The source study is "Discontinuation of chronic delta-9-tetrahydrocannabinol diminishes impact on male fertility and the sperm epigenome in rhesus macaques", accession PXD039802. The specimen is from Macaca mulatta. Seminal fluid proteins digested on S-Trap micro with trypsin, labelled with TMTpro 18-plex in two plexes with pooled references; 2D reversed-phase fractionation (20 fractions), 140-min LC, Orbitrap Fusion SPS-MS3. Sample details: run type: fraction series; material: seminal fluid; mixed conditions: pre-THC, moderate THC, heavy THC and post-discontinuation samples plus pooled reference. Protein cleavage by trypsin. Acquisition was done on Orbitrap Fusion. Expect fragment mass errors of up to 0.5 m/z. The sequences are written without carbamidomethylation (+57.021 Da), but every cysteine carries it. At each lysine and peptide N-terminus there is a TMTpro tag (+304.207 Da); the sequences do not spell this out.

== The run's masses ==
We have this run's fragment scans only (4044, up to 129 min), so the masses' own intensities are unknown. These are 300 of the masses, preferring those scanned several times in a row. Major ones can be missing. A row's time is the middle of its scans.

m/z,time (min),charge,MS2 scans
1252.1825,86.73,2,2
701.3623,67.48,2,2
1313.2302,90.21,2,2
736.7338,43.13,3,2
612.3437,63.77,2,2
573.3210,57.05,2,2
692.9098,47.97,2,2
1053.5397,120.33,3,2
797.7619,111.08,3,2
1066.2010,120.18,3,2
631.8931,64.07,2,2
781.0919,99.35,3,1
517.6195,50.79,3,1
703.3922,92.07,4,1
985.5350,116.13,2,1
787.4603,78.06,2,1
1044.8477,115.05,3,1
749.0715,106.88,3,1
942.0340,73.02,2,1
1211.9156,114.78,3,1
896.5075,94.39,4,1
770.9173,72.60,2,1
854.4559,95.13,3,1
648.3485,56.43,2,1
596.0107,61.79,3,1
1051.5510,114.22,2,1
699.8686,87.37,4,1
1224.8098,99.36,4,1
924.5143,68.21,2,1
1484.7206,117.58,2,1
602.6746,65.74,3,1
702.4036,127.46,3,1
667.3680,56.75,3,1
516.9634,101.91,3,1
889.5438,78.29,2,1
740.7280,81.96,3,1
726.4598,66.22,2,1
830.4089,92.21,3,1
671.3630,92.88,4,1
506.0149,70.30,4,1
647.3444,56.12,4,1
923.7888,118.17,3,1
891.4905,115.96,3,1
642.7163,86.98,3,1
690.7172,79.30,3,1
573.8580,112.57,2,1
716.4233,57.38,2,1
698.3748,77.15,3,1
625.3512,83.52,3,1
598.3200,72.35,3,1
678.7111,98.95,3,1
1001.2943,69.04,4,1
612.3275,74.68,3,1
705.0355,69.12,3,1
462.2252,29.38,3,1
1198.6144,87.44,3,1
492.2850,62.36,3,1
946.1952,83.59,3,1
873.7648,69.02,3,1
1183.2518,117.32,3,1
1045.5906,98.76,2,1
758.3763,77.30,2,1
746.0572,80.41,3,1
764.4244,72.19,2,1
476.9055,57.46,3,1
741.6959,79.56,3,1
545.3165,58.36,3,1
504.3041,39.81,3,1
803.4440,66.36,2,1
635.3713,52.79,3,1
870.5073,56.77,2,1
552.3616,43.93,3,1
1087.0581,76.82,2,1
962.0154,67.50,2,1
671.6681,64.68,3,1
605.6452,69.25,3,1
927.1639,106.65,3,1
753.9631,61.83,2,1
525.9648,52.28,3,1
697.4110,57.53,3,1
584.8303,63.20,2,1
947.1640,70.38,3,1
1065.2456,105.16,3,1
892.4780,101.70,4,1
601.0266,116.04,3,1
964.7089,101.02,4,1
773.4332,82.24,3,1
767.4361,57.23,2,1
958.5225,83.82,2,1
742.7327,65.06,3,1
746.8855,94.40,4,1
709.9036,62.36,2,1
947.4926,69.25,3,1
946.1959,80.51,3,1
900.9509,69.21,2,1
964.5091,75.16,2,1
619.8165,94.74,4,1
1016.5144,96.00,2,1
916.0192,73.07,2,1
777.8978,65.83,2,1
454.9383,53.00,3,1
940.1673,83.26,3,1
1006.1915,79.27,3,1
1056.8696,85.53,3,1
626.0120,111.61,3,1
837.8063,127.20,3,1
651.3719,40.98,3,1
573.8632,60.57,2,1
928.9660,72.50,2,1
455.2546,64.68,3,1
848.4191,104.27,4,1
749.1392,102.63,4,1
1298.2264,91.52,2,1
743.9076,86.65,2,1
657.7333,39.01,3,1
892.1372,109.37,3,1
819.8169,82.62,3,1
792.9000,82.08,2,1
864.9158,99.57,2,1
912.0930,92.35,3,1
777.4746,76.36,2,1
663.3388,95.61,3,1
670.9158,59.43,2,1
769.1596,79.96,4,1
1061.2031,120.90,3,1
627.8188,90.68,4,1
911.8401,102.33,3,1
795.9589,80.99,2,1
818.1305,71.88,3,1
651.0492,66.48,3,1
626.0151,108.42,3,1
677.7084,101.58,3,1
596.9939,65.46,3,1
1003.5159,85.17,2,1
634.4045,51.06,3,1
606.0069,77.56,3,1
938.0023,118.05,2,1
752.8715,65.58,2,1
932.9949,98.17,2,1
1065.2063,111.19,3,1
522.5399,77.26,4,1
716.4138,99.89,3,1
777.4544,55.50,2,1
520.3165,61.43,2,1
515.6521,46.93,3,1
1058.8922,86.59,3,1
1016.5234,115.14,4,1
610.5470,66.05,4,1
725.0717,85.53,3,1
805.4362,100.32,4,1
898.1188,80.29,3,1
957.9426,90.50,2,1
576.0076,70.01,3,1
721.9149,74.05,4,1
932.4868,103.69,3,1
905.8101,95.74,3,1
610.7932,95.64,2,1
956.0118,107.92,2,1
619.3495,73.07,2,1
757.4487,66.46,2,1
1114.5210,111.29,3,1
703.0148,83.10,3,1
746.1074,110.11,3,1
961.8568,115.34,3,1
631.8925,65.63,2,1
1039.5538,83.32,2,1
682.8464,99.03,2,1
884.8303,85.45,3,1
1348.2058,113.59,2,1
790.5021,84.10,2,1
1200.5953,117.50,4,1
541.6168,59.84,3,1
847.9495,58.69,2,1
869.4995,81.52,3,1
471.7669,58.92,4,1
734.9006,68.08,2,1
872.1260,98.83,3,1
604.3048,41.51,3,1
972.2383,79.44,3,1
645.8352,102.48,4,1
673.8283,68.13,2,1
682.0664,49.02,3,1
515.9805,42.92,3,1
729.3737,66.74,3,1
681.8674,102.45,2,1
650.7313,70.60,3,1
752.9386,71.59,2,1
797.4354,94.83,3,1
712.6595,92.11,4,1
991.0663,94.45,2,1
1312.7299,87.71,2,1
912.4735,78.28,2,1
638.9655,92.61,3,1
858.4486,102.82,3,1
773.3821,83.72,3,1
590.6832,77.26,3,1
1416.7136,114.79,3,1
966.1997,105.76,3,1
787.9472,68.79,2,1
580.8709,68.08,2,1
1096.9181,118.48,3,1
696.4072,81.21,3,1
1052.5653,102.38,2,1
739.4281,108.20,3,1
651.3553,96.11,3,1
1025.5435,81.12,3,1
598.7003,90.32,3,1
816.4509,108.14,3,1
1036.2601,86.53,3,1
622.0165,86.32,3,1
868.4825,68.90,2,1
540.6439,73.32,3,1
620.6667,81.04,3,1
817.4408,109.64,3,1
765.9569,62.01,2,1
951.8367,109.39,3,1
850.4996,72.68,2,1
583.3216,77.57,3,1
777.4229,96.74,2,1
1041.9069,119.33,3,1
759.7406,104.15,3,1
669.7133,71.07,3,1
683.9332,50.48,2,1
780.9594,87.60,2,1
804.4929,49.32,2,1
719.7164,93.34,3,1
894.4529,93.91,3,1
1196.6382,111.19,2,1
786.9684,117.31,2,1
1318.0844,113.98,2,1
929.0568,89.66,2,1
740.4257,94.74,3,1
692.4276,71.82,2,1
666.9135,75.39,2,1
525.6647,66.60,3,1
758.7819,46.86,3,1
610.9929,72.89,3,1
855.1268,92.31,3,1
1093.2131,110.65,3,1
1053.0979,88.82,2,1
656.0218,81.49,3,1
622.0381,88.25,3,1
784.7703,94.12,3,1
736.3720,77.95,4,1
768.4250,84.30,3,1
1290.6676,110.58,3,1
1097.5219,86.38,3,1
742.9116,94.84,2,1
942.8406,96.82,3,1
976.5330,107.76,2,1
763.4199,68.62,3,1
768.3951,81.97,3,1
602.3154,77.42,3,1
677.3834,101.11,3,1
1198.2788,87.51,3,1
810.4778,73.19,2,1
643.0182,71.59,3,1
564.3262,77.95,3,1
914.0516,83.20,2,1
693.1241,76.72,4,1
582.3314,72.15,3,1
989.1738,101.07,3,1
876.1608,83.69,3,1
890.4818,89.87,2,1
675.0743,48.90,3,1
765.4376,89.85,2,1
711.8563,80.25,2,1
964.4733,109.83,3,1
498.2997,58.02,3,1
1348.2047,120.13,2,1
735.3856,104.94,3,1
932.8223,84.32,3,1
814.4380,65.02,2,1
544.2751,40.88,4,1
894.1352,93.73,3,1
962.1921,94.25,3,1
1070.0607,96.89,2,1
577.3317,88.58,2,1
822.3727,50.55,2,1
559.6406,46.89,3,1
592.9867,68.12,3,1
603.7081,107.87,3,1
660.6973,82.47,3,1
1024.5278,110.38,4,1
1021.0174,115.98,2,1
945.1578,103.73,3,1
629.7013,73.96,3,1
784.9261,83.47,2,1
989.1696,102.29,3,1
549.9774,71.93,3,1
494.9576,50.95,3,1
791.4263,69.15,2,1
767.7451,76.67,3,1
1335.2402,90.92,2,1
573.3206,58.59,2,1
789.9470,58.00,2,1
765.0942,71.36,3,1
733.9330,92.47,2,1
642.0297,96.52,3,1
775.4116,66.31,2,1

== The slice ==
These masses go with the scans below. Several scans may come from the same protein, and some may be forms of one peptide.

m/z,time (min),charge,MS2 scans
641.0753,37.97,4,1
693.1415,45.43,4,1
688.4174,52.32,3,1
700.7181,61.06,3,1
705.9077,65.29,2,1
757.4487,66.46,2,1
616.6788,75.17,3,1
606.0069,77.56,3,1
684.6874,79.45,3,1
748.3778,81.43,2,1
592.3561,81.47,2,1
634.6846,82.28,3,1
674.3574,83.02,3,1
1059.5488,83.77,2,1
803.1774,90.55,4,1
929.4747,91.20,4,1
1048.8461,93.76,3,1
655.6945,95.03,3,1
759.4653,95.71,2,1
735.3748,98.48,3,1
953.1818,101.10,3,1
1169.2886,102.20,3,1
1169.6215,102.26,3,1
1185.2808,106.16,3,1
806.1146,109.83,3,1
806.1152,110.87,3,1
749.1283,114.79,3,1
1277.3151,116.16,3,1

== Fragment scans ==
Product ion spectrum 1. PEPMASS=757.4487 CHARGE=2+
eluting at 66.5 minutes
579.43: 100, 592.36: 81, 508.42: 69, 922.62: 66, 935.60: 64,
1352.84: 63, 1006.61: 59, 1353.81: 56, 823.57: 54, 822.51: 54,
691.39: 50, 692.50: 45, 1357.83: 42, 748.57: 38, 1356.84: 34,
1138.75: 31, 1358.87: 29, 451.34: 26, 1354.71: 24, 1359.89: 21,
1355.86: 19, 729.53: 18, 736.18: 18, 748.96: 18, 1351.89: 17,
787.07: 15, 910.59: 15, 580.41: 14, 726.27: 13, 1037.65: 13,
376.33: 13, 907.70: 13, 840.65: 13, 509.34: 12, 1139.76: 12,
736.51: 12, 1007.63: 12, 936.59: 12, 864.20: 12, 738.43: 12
Proposed peptides:
* ATDVMIAGK (confidence 99%)
From: Adenosylhomocysteinase (AHCY, H9ES33)
Annotated peaks:
  376.33 b1
  451.34 y1
  508.42 y2
  509.34 y2 isotope
  579.43 y3
  580.41 y3 isotope
  592.36 b3
  691.39 b4
  692.50 y4
  748.57 parent-H2O++
  822.51 b5
  823.57 y5
  922.62 y6
  935.60 b6
  936.59 b6 isotope
  1006.61 b7
  1007.63 b7 isotope
  1037.65 y7
  1138.75 y8
  1139.76 y8 isotope

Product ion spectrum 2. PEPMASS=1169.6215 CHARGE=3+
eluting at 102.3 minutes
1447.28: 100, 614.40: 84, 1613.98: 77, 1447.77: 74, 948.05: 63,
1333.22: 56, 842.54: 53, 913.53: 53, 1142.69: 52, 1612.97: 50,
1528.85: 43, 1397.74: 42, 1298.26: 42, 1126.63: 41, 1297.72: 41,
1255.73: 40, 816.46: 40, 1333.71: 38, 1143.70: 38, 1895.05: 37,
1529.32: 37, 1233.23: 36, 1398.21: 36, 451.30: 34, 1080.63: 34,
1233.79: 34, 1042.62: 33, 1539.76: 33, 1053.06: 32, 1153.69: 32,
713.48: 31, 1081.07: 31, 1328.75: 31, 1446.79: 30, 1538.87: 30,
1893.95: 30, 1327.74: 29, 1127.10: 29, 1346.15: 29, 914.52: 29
Proposed peptides:
* LFNHPESPTPN[Deamidated]PEEPLFLTQAEVYK (confidence 70%)
* LFN[Deamidated]HPESPTPNPEEPLFLTQAEVYK (confidence 10%)
* anything else (confidence 20%)
From: Fatty acid synthase (FASN, F6PYE7)
Annotated peaks for the first candidate:
  451.30 y1
  614.40 y2
  713.48 y3
  816.46 b4
  842.54 y4
  913.53 y5 or b5
  948.05 b14++
  1042.62 b6
  1053.06 b16++
  1126.63 b17++
  1142.69 y7
  1143.70 y7 isotope
  1233.23 y19++
  1233.79 b19++
  1255.73 y8
  1297.72 y20++ or b20++
  1327.74 b9
  1333.22 b21++
  1346.15 y21++
  1397.74 b22++
  1447.28 b23++
  1528.85 b24++
  1539.76 b11
  1612.97 y11
  1895.05 b14

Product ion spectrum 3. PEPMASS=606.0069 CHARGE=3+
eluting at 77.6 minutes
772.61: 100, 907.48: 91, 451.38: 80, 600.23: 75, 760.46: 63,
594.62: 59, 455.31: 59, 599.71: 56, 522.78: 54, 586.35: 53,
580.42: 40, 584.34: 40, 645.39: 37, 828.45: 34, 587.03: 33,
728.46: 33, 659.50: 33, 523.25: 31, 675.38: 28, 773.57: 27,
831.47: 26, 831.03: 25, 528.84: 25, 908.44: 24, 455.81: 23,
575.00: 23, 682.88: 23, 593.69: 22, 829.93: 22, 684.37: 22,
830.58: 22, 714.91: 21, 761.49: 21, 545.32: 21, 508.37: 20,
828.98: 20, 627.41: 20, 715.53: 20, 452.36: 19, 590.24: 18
Proposed peptides:
* IIAGLHFDQEVNR (confidence 99%)
From: ethanolamine-phosphate cytidylyltransferase (PCYT2, A0A1D5R1D5)
Annotated peaks:
  455.31 b6++
  522.78 y8++
  528.84 b7++
  586.35 b8++
  600.23 parent-H2O+++
  627.41 y5-H2O
  645.39 y5
  659.50 b4
  714.91 b10++
  760.46 y6
  761.49 y6 isotope
  772.61 b5
  773.57 b5 isotope
  907.48 y7
  908.44 y7 isotope

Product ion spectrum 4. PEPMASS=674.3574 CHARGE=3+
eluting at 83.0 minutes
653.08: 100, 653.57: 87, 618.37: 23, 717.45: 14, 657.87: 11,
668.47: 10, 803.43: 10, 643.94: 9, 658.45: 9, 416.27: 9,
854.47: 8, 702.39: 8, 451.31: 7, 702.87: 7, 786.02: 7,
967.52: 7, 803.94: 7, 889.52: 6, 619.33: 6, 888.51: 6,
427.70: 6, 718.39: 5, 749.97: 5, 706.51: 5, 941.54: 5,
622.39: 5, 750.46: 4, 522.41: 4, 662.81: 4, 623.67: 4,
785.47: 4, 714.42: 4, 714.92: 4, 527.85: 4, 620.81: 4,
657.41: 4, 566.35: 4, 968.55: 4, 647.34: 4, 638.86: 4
Proposed peptides:
* LGM[Oxidation]MVDLSHVSDAVAR (confidence 80%)
* LGMM[Oxidation]VDLSHVSDAVAR (confidence 20%)
From: Dipeptidase (EGK_12917, A0A8J8XBJ6)
Annotated peaks for the first candidate:
  416.27 y4
  527.85 y10++
  618.37 y6
  619.33 y6 isotope
  622.39 b3
  643.94 b9-H2O++
  653.08 b9++
  668.47 parent-H2O+++
  702.39 b10++
  717.45 y7
  718.39 y7 isotope
  803.43 b12++
  854.47 y8
  888.51 b14++
  941.54 y9
  967.52 b6
  968.55 b6 isotope

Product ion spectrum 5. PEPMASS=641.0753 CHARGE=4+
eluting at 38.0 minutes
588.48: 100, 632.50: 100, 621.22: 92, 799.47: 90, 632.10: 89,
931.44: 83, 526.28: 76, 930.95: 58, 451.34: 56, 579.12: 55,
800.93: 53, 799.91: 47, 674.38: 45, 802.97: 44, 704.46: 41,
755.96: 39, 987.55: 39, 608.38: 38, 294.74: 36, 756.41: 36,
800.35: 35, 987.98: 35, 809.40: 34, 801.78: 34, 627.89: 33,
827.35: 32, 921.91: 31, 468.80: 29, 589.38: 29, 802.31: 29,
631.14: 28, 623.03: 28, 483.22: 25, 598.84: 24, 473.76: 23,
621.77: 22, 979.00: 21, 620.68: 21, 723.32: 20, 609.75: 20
Proposed peptides:
* SSSSSSHSYSSQTNEIHK (confidence 99%)
From: Complement component C7 (C7, A0A1D5Q0A8)
Annotated peaks:
  451.34 y1
  483.22 b7++
  526.28 b8++
  579.12 y12+++
  588.48 y2
  589.38 y2 isotope
  598.84 b9-H2O++
  631.14 y8++ or y14-H2O+++
  674.38 y9++
  704.46 b17+++
  755.96 y10++
  799.47 y11++
  809.40 b13++
  827.35 b6
  930.95 b15++
  987.55 b16++

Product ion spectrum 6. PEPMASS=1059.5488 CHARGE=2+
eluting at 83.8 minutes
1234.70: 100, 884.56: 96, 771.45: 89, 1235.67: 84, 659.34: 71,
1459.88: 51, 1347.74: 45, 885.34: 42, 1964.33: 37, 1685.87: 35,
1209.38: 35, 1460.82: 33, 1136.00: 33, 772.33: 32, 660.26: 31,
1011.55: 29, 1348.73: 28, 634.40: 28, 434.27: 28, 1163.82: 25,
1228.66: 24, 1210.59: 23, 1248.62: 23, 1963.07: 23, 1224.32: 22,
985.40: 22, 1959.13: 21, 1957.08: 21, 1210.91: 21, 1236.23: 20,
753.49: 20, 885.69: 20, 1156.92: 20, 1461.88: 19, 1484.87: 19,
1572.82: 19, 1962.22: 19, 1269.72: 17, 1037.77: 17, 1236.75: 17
Proposed peptides:
* ELSHLPSLYDYSAYR (confidence 90%)
From: Complement component C7 (C7, A0A1D5Q0A8)
Annotated peaks:
  434.27 b1
  634.40 b3
  659.34 y5
  660.26 y5 isotope
  753.49 b4-H2O
  771.45 b4
  772.33 b4 isotope
  884.56 b5
  1163.82 b8-H2O
  1234.70 y10
  1235.67 y10 isotope
  1347.74 y11
  1348.73 y11 isotope
  1459.88 b10
  1460.82 b10 isotope
  1484.87 y12

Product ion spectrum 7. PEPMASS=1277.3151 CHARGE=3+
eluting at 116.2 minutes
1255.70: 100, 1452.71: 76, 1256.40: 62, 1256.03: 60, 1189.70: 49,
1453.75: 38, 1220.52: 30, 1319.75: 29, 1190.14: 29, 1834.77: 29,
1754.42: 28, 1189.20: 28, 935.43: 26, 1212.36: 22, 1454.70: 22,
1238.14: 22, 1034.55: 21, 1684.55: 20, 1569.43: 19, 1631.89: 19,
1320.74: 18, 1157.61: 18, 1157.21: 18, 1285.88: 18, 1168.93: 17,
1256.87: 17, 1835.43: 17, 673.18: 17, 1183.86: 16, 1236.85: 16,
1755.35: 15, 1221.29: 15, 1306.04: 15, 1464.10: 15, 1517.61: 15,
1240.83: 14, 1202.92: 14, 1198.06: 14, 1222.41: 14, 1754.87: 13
Proposed peptides: unknown

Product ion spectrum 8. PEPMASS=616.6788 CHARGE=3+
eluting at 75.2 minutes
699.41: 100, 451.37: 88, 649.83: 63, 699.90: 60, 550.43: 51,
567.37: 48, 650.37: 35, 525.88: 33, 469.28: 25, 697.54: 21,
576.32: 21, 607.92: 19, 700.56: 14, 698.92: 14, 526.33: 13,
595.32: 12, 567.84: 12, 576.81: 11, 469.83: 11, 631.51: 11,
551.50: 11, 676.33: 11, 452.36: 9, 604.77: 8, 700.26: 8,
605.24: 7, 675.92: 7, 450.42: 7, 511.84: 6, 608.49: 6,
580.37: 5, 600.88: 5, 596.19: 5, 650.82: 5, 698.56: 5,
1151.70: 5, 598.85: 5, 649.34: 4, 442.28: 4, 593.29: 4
Proposed peptides:
* NIVSDCSAFVK (confidence 90%)
From: Long-chain-fatty-acid--CoA ligase (ACSL1, A0A5F7ZF65)
Annotated peaks:
  451.37 y1
  452.36 y1 isotope
  550.43 y2
  551.50 y2 isotope
  567.37 b8-H2O++
  576.32 b8++
  631.51 b3
  649.83 b9++
  697.54 y3
  698.56 y3 isotope
  699.41 b10++
  1151.70 b8

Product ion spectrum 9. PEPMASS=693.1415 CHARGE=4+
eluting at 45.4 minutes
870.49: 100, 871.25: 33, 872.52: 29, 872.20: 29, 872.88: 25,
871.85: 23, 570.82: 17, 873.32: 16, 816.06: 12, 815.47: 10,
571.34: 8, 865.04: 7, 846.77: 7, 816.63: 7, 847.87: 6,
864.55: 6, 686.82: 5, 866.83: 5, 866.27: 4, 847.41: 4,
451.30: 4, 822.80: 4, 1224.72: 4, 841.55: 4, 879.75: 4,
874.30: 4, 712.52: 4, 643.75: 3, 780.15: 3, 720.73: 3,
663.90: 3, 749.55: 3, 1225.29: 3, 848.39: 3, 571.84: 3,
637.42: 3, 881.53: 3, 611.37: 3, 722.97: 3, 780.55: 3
Proposed peptides:
* QCKDGEAVKETCK (confidence 99%)
From: Defensin beta 118 (DEFB118, Q95LI0)
Annotated peaks:
  451.30 y1
  570.82 b4++
  611.37 y2
  637.42 y5++
  663.90 b6++
  712.52 y3
  815.47 y9++
  841.55 y4
  872.88 y10++

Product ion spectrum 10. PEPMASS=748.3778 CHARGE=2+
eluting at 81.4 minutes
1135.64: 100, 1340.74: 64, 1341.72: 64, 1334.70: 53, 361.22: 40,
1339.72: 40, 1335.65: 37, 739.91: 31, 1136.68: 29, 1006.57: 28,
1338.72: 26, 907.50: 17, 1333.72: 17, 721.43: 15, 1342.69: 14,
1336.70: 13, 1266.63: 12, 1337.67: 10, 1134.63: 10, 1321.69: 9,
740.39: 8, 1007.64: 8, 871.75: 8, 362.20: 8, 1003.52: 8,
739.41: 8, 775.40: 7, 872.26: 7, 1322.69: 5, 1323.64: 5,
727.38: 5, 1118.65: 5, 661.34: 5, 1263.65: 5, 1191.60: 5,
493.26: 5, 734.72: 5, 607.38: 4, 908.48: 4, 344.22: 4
Proposed peptides:
* GMNNWVEWR (confidence 99%)
From: Glycosyl hydrolases family 22 (GH22) domain-containing protein (EGK_08423, A0A8J8XDR6)
Annotated peaks:
  344.22 y2-NH3
  361.22 y2
  607.38 b3
  721.43 b4
  739.41 parent-H2O++
  775.40 y5
  907.50 b5
  908.48 b5 isotope
  1003.52 y7
  1006.57 b6
  1007.64 b6 isotope
  1118.65 b7-NH3
  1134.63 y8
  1135.64 b7
  1136.68 b7 isotope
  1321.69 b8
  1322.69 b8 isotope

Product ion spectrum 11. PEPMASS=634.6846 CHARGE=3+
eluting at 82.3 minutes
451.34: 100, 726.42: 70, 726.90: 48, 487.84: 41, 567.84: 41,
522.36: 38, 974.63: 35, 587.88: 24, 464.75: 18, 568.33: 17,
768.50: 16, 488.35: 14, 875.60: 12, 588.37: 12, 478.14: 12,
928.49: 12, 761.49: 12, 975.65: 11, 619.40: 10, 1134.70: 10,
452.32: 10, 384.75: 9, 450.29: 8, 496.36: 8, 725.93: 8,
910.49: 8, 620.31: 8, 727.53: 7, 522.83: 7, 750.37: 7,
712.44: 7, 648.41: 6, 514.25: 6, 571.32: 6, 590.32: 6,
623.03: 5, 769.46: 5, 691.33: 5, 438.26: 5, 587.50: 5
Proposed peptides:
* TELLNVCMN[Deamidated]AK (confidence 90%)
From: Folate receptor alpha (FOLR1, F7BP60)
Annotated peaks:
  384.75 y4++
  438.26 b5++
  451.34 y1
  452.32 y1 isotope
  464.75 y5++
  487.84 b6++
  514.25 y6++
  522.36 y2
  567.84 b7++
  571.32 y7++
  648.41 b3
  726.42 b10++
  750.37 y4-H2O
  761.49 b4
  768.50 y4
  769.46 y4 isotope
  875.60 b5
  928.49 y5
  974.63 b6
  975.65 b6 isotope
  1134.70 b7

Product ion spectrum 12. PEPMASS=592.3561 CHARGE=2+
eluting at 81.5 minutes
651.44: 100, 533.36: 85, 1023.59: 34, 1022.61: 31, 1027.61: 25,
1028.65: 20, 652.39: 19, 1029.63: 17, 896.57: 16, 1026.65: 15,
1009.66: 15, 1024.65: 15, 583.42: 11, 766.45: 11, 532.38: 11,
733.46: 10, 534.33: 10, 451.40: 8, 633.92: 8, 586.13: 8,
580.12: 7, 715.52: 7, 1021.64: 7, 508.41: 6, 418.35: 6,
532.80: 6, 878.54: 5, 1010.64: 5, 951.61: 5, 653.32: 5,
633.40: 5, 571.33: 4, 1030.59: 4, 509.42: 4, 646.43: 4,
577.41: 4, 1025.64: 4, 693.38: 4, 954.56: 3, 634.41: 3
Proposed peptides:
* IDLSYLR (confidence 99%)
From: Deaminated glutathione amidase (NIT1, F6WTF4)
Annotated peaks:
  418.35 b1
  451.40 y3
  533.36 b2
  534.33 b2 isotope
  583.42 parent-H2O++
  633.40 y5-H2O
  646.43 b3
  651.44 y5
  652.39 y5 isotope
  715.52 b4-H2O
  733.46 b4
  766.45 y6
  878.54 b5-H2O
  896.57 b5
  1009.66 b6
  1010.64 b6 isotope

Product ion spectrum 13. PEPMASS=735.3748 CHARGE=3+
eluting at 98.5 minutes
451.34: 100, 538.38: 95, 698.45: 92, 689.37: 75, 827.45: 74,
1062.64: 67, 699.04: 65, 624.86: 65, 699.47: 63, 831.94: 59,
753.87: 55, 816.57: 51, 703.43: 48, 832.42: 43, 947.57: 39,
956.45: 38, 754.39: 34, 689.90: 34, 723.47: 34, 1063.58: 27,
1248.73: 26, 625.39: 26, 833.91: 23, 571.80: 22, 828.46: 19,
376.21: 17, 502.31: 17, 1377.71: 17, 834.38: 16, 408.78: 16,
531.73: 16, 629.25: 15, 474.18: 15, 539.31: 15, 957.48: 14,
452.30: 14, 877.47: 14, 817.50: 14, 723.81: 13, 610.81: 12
Proposed peptides:
* APMVIMDWEECSK (confidence 99%)
From: peptide-methionine (S)-S-oxide reductase (PRSS55, A0A1D5QR22)
Annotated peaks:
  376.21 b1
  408.78 b5++
  451.34 y1
  452.30 y1 isotope
  474.18 b6++
  531.73 b7++
  538.38 y2
  539.31 y2 isotope
  571.80 y6++
  624.86 b8++
  629.25 y7++
  689.37 b9++
  698.45 y3
  703.43 b4
  753.87 b10++
  816.57 b5
  817.50 b5 isotope
  827.45 y4
  828.46 y4 isotope
  833.91 b11++
  877.47 b12++
  947.57 b6
  956.45 y5
  957.48 y5 isotope
  1062.64 b7
  1063.58 b7 isotope
  1248.73 b8
  1377.71 b9

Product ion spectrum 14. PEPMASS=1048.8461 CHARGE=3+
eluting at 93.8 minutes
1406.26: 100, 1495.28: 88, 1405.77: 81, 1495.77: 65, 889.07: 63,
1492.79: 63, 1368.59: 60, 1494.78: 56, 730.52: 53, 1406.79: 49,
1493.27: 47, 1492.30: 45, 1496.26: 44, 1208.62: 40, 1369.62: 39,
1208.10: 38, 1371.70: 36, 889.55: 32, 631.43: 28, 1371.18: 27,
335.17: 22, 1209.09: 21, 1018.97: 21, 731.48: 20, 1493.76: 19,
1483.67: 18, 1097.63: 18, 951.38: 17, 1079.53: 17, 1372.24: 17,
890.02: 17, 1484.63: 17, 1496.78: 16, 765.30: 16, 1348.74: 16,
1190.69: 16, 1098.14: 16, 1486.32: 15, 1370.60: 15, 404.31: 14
Proposed peptides:
* VLNVPLCKEDCEQWWEDCR (confidence 99%)
From: Folate receptor alpha (FOLR1, F7BP60)
Annotated peaks:
  335.17 y2
  404.31 b1
  631.43 b3
  730.52 b4
  731.48 b4 isotope
  765.30 y5
  889.07 b10++
  951.38 y6
  1079.53 y7
  1097.63 b13++
  1190.69 b14++
  1208.10 y15++
  1368.59 y9
  1369.62 y9 isotope
  1371.18 y18++
  1405.77 b17++
  1483.67 y10
  1484.63 y10 isotope

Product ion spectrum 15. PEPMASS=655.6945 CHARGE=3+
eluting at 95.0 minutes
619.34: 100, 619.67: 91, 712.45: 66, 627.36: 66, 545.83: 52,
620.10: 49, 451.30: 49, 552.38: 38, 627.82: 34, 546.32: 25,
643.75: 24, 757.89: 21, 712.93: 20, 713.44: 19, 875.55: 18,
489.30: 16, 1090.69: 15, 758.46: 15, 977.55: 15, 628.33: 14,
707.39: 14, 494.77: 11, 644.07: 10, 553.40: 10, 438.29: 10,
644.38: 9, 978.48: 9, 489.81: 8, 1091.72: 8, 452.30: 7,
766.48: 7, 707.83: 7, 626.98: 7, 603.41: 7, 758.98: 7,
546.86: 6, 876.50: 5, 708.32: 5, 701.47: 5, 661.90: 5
Proposed peptides:
* MAEDLILYCTK (confidence 99%)
From: Argininosuccinate lyase (ASL, A0A5F7ZGB9)
Annotated peaks:
  438.29 y4++
  451.30 y1
  452.30 y1 isotope
  489.30 b6++ or b2-H2O
  494.77 y5++
  545.83 b7++
  552.38 y2
  553.40 y2 isotope
  627.36 b8++
  707.39 b9++
  712.45 y3
  757.89 b10++
  875.55 y4
  876.50 y4 isotope
  977.55 b6
  978.48 b6 isotope
  1090.69 b7
  1091.72 b7 isotope

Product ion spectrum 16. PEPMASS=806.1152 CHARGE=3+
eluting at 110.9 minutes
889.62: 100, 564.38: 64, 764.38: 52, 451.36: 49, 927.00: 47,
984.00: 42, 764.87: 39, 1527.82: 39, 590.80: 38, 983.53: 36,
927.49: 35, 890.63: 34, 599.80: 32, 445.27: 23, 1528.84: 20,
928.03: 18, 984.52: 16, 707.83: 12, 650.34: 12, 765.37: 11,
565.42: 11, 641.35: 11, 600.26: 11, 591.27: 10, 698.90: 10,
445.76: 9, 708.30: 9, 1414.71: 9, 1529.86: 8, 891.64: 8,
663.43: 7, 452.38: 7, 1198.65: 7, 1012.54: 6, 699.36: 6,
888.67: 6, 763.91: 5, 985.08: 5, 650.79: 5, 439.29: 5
Proposed peptides:
* YSAWAESVTDLPEVIK (confidence 90%)
From: Complement component C7 (C7, A0A1D5Q0A8)
Annotated peaks:
  445.27 y5++
  451.36 y1
  452.38 y1 isotope
  564.38 y2
  565.42 y2 isotope
  590.80 b8-H2O++
  599.80 b8++
  641.35 b9-H2O++
  650.34 b9++
  663.43 y3
  698.90 b10-H2O++
  707.83 b10++
  764.38 b11++
  889.62 y5
  890.63 y5 isotope
  927.00 b14++
  984.00 b15++
  1012.54 b6
  1198.65 b8
  1414.71 b10
  1527.82 b11
  1528.84 b11 isotope

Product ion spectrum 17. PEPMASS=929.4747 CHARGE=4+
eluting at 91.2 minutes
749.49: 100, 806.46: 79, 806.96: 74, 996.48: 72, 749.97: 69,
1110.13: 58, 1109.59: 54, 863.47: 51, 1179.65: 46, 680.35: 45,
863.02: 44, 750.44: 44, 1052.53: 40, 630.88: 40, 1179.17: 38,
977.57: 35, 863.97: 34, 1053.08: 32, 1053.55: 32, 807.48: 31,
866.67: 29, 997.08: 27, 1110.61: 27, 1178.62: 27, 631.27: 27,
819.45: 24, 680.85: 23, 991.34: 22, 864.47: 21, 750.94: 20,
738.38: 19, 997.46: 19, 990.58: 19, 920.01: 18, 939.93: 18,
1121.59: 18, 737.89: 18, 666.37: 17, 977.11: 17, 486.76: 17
Proposed peptides:
* SHSENLCQVDCQDLLNPNLLAGIHCAK (confidence 90%)
From: Glycosyl hydrolases family 22 (GH22) domain-containing protein (EGK_08423, A0A8J8XDR6)
Annotated peaks:
  486.76 b6++
  630.88 b8++
  680.35 b9++
  737.89 b10++
  749.49 y11++
  806.46 y12++
  819.45 y4
  863.47 y13++
  920.01 y14++
  977.11 y15++
  1052.53 b15++
  1109.59 b16++
  1121.59 y17++
  1178.62 y18++

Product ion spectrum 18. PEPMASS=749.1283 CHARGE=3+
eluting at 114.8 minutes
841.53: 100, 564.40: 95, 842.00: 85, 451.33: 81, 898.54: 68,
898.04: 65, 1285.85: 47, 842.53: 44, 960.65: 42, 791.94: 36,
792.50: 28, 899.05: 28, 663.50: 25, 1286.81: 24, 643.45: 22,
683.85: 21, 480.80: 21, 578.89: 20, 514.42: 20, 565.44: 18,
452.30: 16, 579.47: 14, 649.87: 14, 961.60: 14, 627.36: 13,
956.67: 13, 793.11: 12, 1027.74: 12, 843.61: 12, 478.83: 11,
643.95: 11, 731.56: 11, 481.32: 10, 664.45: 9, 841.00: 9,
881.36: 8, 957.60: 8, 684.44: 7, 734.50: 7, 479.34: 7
Proposed peptides:
* VLVQVLAEEPEAVLK (confidence 99%)
From: Fatty acid synthase (FASN, F6PYE7)
Annotated peaks:
  451.33 y1
  452.30 y1 isotope
  478.83 b6++
  480.80 y6++
  514.42 b7++
  564.40 y2
  565.44 y2 isotope
  578.89 b8++
  643.45 b9++
  663.50 y3
  664.45 y3 isotope
  734.50 y4
  791.94 b12++
  841.53 b13++
  898.04 b14++
  956.67 b6
  957.60 b6 isotope
  960.65 y6
  961.60 y6 isotope
  1027.74 b7
  1285.85 b9
  1286.81 b9 isotope

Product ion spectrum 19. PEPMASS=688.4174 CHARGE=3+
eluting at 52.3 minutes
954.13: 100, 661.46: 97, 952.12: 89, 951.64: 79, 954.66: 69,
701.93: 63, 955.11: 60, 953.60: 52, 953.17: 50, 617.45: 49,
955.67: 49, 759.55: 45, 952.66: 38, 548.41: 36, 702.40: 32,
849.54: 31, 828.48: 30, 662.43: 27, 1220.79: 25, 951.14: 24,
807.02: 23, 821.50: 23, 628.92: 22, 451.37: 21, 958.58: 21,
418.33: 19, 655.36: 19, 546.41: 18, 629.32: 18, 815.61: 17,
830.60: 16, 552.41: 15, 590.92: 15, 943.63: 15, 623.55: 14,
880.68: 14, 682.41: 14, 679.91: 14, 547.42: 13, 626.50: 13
Proposed peptides:
* EQYSASKPLK (confidence 99%)
From: Adenosylhomocysteinase (AHCY, H9ES33)
Annotated peaks:
  418.33 y6+++
  451.37 y1
  546.41 y2-H2O
  590.92 y5++
  626.50 y6++
  661.46 y3
  662.43 y3 isotope
  682.41 parent-H2O+++
  701.93 b7++
  815.61 y9++

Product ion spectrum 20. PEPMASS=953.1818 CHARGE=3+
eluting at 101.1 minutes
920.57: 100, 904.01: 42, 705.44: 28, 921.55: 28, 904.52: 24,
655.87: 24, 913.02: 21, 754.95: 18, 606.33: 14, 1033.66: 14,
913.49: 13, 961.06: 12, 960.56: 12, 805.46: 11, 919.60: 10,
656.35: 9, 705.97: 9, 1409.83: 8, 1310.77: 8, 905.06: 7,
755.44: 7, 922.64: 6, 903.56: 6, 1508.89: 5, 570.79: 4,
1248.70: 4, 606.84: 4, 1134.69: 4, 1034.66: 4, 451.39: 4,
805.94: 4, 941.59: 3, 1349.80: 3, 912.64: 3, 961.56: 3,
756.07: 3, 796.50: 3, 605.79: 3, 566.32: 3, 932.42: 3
Proposed peptides:
* INTACFEAVVVTNTIPQEDK (confidence 90%)
From: ribose-phosphate diphosphokinase (PRPS1L1, A0A5F8A181)
Annotated peaks:
  451.39 y1
  566.32 y2
  606.33 b8++
  655.87 b9++
  705.44 b10++
  754.95 b11++
  796.50 b12-H2O++
  805.46 b12++ or y4-H2O
  903.56 y5-NH3
  904.01 b14-H2O++
  913.02 b14++
  920.57 y5
  921.55 y5 isotope
  960.56 b15-H2O++
  1033.66 y6
  1034.66 y6 isotope
  1134.69 y7
  1248.70 y8
  1310.77 b9
  1349.80 y9
  1409.83 b10
  1508.89 b11

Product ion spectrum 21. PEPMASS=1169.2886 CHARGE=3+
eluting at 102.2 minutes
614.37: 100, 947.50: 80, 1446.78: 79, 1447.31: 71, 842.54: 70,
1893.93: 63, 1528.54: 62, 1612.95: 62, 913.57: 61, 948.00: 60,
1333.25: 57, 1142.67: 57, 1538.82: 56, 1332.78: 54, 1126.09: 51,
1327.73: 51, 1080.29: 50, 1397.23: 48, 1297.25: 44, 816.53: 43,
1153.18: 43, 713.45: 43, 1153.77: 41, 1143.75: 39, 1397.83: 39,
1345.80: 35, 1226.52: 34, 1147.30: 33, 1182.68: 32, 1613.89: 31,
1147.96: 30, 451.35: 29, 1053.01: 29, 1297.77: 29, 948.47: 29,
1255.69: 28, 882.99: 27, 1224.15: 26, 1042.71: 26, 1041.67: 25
Proposed peptides:
* LFNHPESPTPNPEEPLFLTQAEVYK (confidence 99%)
From: Fatty acid synthase (FASN, F6PYE7)
Annotated peaks:
  451.35 y1
  614.37 y2
  713.45 y3
  816.53 b4
  842.54 y4
  882.99 b13++
  913.57 y5 or b5
  947.50 b14++
  1041.67 y6 or y15++
  1042.71 b6
  1053.01 b16++
  1126.09 b17++
  1142.67 y7
  1143.75 y7 isotope
  1182.68 b18++
  1255.69 y8
  1297.25 y20++ or b20++
  1327.73 b9
  1332.78 b21++
  1345.80 y21++
  1397.23 b22++
  1446.78 b23++
  1528.54 b24++
  1538.82 b11
  1612.95 y11
  1613.89 y11 isotope
  1893.93 b14

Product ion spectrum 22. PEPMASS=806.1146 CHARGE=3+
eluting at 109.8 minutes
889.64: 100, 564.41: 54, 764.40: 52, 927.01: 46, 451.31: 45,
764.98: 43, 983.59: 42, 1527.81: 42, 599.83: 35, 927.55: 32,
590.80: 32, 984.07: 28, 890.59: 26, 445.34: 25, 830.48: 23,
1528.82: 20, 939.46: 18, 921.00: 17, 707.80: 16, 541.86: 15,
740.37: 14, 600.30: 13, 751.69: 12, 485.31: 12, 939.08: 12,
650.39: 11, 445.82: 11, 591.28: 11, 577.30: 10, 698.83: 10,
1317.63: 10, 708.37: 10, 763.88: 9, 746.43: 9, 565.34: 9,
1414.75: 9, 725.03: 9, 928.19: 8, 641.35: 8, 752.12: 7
Same precursor as scan 16. Recurring here: that scan's b11, b11++, b14++, b15++, y1, y2, y5 and y5++.
Proposed peptides:
* YSAWAESVTDLPEVIK (confidence 90%)
From: Complement component C7 (C7, A0A1D5Q0A8)
Annotated peaks:
  445.34 y5++
  451.31 y1
  564.41 y2
  565.34 y2 isotope
  590.80 b8-H2O++
  599.83 b8++
  641.35 b9-H2O++
  650.39 b9++ or y9-H2O++
  698.83 b10-H2O++
  707.80 b10++
  764.40 b11++
  889.64 y5
  890.59 y5 isotope
  927.01 b14++
  983.59 b15++
  1317.63 y9
  1414.75 b10
  1527.81 b11
  1528.82 b11 isotope

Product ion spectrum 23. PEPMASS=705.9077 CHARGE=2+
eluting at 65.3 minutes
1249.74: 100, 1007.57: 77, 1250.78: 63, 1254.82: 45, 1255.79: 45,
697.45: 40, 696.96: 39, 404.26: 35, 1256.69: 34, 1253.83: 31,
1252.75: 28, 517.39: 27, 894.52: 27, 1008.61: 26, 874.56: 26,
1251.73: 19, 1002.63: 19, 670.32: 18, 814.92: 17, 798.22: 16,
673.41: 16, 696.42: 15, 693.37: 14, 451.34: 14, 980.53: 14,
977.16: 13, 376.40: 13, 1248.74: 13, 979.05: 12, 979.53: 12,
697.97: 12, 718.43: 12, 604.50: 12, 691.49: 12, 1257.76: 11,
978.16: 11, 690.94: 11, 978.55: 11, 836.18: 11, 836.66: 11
Proposed peptides:
* VLSNGVQFSR (confidence 99%)
From: Aldose 1-epimerase (GALM, F7GQT3)
Annotated peaks:
  376.40 a1
  404.26 b1 or y7++
  517.39 b2
  604.50 b3
  693.37 y6
  696.96 parent-H2O++
  718.43 b4
  874.56 b6
  894.52 y8
  1002.63 b7
  1007.57 y9
  1008.61 y9 isotope

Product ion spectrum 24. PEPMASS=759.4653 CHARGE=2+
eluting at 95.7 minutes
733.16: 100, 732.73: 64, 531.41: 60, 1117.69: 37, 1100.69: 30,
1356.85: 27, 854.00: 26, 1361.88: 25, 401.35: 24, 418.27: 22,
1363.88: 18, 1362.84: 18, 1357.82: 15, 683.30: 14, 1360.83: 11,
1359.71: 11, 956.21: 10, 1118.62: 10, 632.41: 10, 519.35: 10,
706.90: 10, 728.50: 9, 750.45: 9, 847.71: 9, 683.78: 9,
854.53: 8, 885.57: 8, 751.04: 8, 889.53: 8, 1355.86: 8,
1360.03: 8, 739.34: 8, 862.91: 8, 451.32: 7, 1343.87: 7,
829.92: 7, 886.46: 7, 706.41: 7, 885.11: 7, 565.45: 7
Proposed peptides:
* LTLEQIDLIR (confidence 99%)
From: Dipeptidase (EGK_12917, A0A8J8XBJ6)
Annotated peaks:
  401.35 y3
  418.27 b1
  519.35 b2
  632.41 b3
  739.34 y6-H2O
  750.45 parent-H2O++
  889.53 b5
  1100.69 y9
  1117.69 b7
  1118.62 b7 isotope
  1343.87 b9

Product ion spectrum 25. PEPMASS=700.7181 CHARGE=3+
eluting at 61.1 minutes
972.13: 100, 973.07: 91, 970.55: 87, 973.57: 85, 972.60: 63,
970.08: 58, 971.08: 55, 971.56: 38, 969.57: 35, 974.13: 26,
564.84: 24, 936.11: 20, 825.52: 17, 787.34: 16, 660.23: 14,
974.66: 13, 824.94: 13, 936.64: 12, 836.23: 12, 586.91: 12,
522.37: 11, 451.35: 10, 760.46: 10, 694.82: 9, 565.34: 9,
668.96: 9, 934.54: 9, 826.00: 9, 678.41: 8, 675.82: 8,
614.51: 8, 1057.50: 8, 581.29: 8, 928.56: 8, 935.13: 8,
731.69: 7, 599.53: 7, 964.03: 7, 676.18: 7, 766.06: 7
Proposed peptides:
* FESMEECKK (confidence 90%)
From: Tissue factor pathway inhibitor (TFPI, Q28864)
Annotated peaks:
  451.35 y1
  522.37 y3++
  581.29 b2
  586.91 y4++
  694.82 parent-H2O+++
  760.46 y7++
  824.94 y8++
  928.56 b5
  1057.50 b6

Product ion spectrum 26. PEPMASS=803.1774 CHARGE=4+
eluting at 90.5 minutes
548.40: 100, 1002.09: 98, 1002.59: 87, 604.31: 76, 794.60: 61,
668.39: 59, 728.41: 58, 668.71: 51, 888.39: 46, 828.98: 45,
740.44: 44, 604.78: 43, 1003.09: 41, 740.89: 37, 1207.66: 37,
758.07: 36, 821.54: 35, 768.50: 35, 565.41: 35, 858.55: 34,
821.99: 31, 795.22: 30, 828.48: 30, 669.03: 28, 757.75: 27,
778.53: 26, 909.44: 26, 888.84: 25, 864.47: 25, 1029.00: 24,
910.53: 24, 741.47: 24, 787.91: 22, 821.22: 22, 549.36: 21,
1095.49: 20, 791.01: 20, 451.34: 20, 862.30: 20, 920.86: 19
Proposed peptides:
* DAMLENQTPEFFQDVCKPK (confidence 90%)
From: Fatty acid synthase (FASN, F6PYE7)
Annotated peaks:
  451.34 y1
  548.40 y2
  549.36 y2 isotope
  604.31 b3-H2O or b8++
  668.39 y11+++
  791.01 b11++
  864.47 b5 or b12++
  888.84 y9++
  1002.09 y11++
  1207.66 b8

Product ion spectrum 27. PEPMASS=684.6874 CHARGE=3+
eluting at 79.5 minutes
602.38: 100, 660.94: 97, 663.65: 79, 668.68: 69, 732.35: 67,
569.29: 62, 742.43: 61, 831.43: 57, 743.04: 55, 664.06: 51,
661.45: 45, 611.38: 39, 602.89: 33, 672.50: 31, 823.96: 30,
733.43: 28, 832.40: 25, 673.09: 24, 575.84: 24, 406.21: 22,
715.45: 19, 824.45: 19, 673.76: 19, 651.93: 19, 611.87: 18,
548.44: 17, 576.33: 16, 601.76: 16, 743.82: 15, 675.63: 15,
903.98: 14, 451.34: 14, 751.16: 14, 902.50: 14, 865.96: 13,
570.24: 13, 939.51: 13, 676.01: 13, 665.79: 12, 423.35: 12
Proposed peptides:
* LSSVTAADTAVYYCAR (confidence 90%)
From: IGHV4-169*01 (IGHV4-169, A0AA48SFL2)
Annotated peaks:
  406.21 y3
  569.29 y4
  570.24 y4 isotope
  575.84 b9++
  602.38 b10-H2O++
  611.38 b10++
  651.93 b11-H2O++
  660.94 b11++
  732.35 y5
  733.43 y5 isotope
  742.43 b12++
  823.96 b13++
  831.43 y6
  832.40 y6 isotope
  902.50 y7
  903.98 b14++
  939.51 b15++

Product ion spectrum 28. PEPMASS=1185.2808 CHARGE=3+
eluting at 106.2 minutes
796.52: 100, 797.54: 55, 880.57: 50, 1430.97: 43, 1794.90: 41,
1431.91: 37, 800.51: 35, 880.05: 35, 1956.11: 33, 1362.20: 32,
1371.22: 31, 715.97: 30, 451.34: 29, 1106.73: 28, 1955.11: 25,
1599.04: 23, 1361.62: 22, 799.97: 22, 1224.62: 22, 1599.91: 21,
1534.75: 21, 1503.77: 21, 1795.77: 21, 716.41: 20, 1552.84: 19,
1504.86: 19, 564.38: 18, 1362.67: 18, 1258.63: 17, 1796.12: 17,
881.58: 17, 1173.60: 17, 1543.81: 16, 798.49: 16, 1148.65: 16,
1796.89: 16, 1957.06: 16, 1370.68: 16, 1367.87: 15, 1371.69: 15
Proposed peptides:
* LLEGDGGPNTGGMGAYCPAPQ[Deamidated]VSNDLLLK (confidence 70%)
* LLEGDGGPN[Deamidated]TGGMGAYCPAPQVSNDLLLK (confidence 5%)
* anything else (confidence 25%)
From: Trifunctional purine biosynthetic protein adenosine-3 (GART, A0A1D5R249), if the peptide is right
Annotated peaks for the first candidate:
  451.34 y1
  564.38 y2
  716.41 y10++
  800.51 y12++
  880.57 y13++
  1106.73 y7
  1148.65 y19++
  1224.62 b22++
  1258.63 b10
  1361.62 y24++
  1431.91 y10
  1503.77 b13
  1504.86 b13 isotope
  1599.91 y12
  1794.90 b16
  1795.77 b16 isotope

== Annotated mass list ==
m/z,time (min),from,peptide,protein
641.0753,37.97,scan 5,SSSSSSHSYSSQTNEIHK,Complement component C7 (A0A1D5Q0A8)
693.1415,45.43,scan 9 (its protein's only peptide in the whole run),QCKDGEAVKETCK,DEFB118 (rests on one peptide)
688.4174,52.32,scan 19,EQYSASKPLK,AHCY
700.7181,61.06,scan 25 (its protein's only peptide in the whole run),FESMEECKK,TFPI (rests on one peptide)
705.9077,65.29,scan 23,VLSNGVQFSR,GALM
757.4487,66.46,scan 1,ATDVMIAGK,AHCY
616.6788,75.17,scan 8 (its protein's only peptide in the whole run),NIVSDCSAFVK,ACSL1 (rests on one peptide)
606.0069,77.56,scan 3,IIAGLHFDQEVNR,PCYT2
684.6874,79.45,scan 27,LSSVTAADTAVYYCAR,IGHV4-169
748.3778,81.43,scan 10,GMNNWVEWR,Glycosyl hydrolases family 22 (GH22) domain-containing protein (A0A8J8XDR6)
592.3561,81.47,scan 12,IDLSYLR,NIT1
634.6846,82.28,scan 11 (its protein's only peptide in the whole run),TELLNVCMN[Deamidated]AK,FOLR1 (rests on one peptide)
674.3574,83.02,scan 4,LGM[Oxidation]MVDLSHVSDAVAR (site uncertain),Dipeptidase (A0A8J8XBJ6)
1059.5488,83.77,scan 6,ELSHLPSLYDYSAYR,Complement component C7 (A0A1D5Q0A8)
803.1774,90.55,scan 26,DAMLENQTPEFFQDVCKPK,FASN
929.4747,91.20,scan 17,SHSENLCQVDCQDLLNPNLLAGIHCAK,Glycosyl hydrolases family 22 (GH22) domain-containing protein (A0A8J8XDR6)
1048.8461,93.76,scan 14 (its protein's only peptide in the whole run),VLNVPLCKEDCEQWWEDCR,FOLR1 (rests on one peptide)
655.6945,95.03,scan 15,MAEDLILYCTK,ASL
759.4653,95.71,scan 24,LTLEQIDLIR,Dipeptidase (A0A8J8XBJ6)
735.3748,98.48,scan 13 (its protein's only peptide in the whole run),APMVIMDWEECSK,PRSS55 (rests on one peptide)
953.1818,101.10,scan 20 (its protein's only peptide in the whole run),INTACFEAVVVTNTIPQEDK,PRPS1L1 (rests on one peptide)
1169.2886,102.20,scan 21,LFNHPESPTPNPEEPLFLTQAEVYK,FASN
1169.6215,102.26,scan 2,LFNHPESPTPN[Deamidated]PEEPLFLTQAEVYK (site uncertain),FASN
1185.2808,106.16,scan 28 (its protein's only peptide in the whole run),LLEGDGGPNTGGMGAYCPAPQ[Deamidated]VSNDLLLK (uncertain),"GART, if the peptide is right (rests on one peptide)"
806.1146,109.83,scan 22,YSAWAESVTDLPEVIK,Complement component C7 (A0A1D5Q0A8)
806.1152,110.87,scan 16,YSAWAESVTDLPEVIK,Complement component C7 (A0A1D5Q0A8)
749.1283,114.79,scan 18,VLVQVLAEEPEAVLK,FASN
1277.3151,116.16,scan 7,no label,-

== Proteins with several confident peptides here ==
- Scans 1 and 19: 2 peptides of Adenosylhomocysteinase (AHCY, H9ES33). These scans cover residues 37-46 and 206-214 of its 432 residues.
- Scans 2, 18, 21 and 26: 3 peptides of Fatty acid synthase (FASN, F6PYE7). These scans cover residues 1034-1058, 1917-1931 and 2042-2060 of its 2576 residues.
- Scans 4 and 24: 2 peptides of Dipeptidase (EGK_12917, A0A8J8XBJ6). These scans cover residues 152-161 and 257-272 of its 490 residues.
- Scans 5, 6, 16 and 22: 3 peptides of Complement component C7 (C7, A0A1D5Q0A8). These scans cover residues 239-256, 291-305 and 415-430 of its 855 residues.
- Scans 10 and 17: 2 peptides of Glycosyl hydrolases family 22 (GH22) domain-containing protein (EGK_08423, A0A8J8XDR6). These scans cover residues 88-114 and 122-130 of its 148 residues.
- Scans 11 and 14: 2 peptides of Folate receptor alpha (FOLR1, F7BP60). These scans cover residues 31-41 and 129-147 of its 257 residues.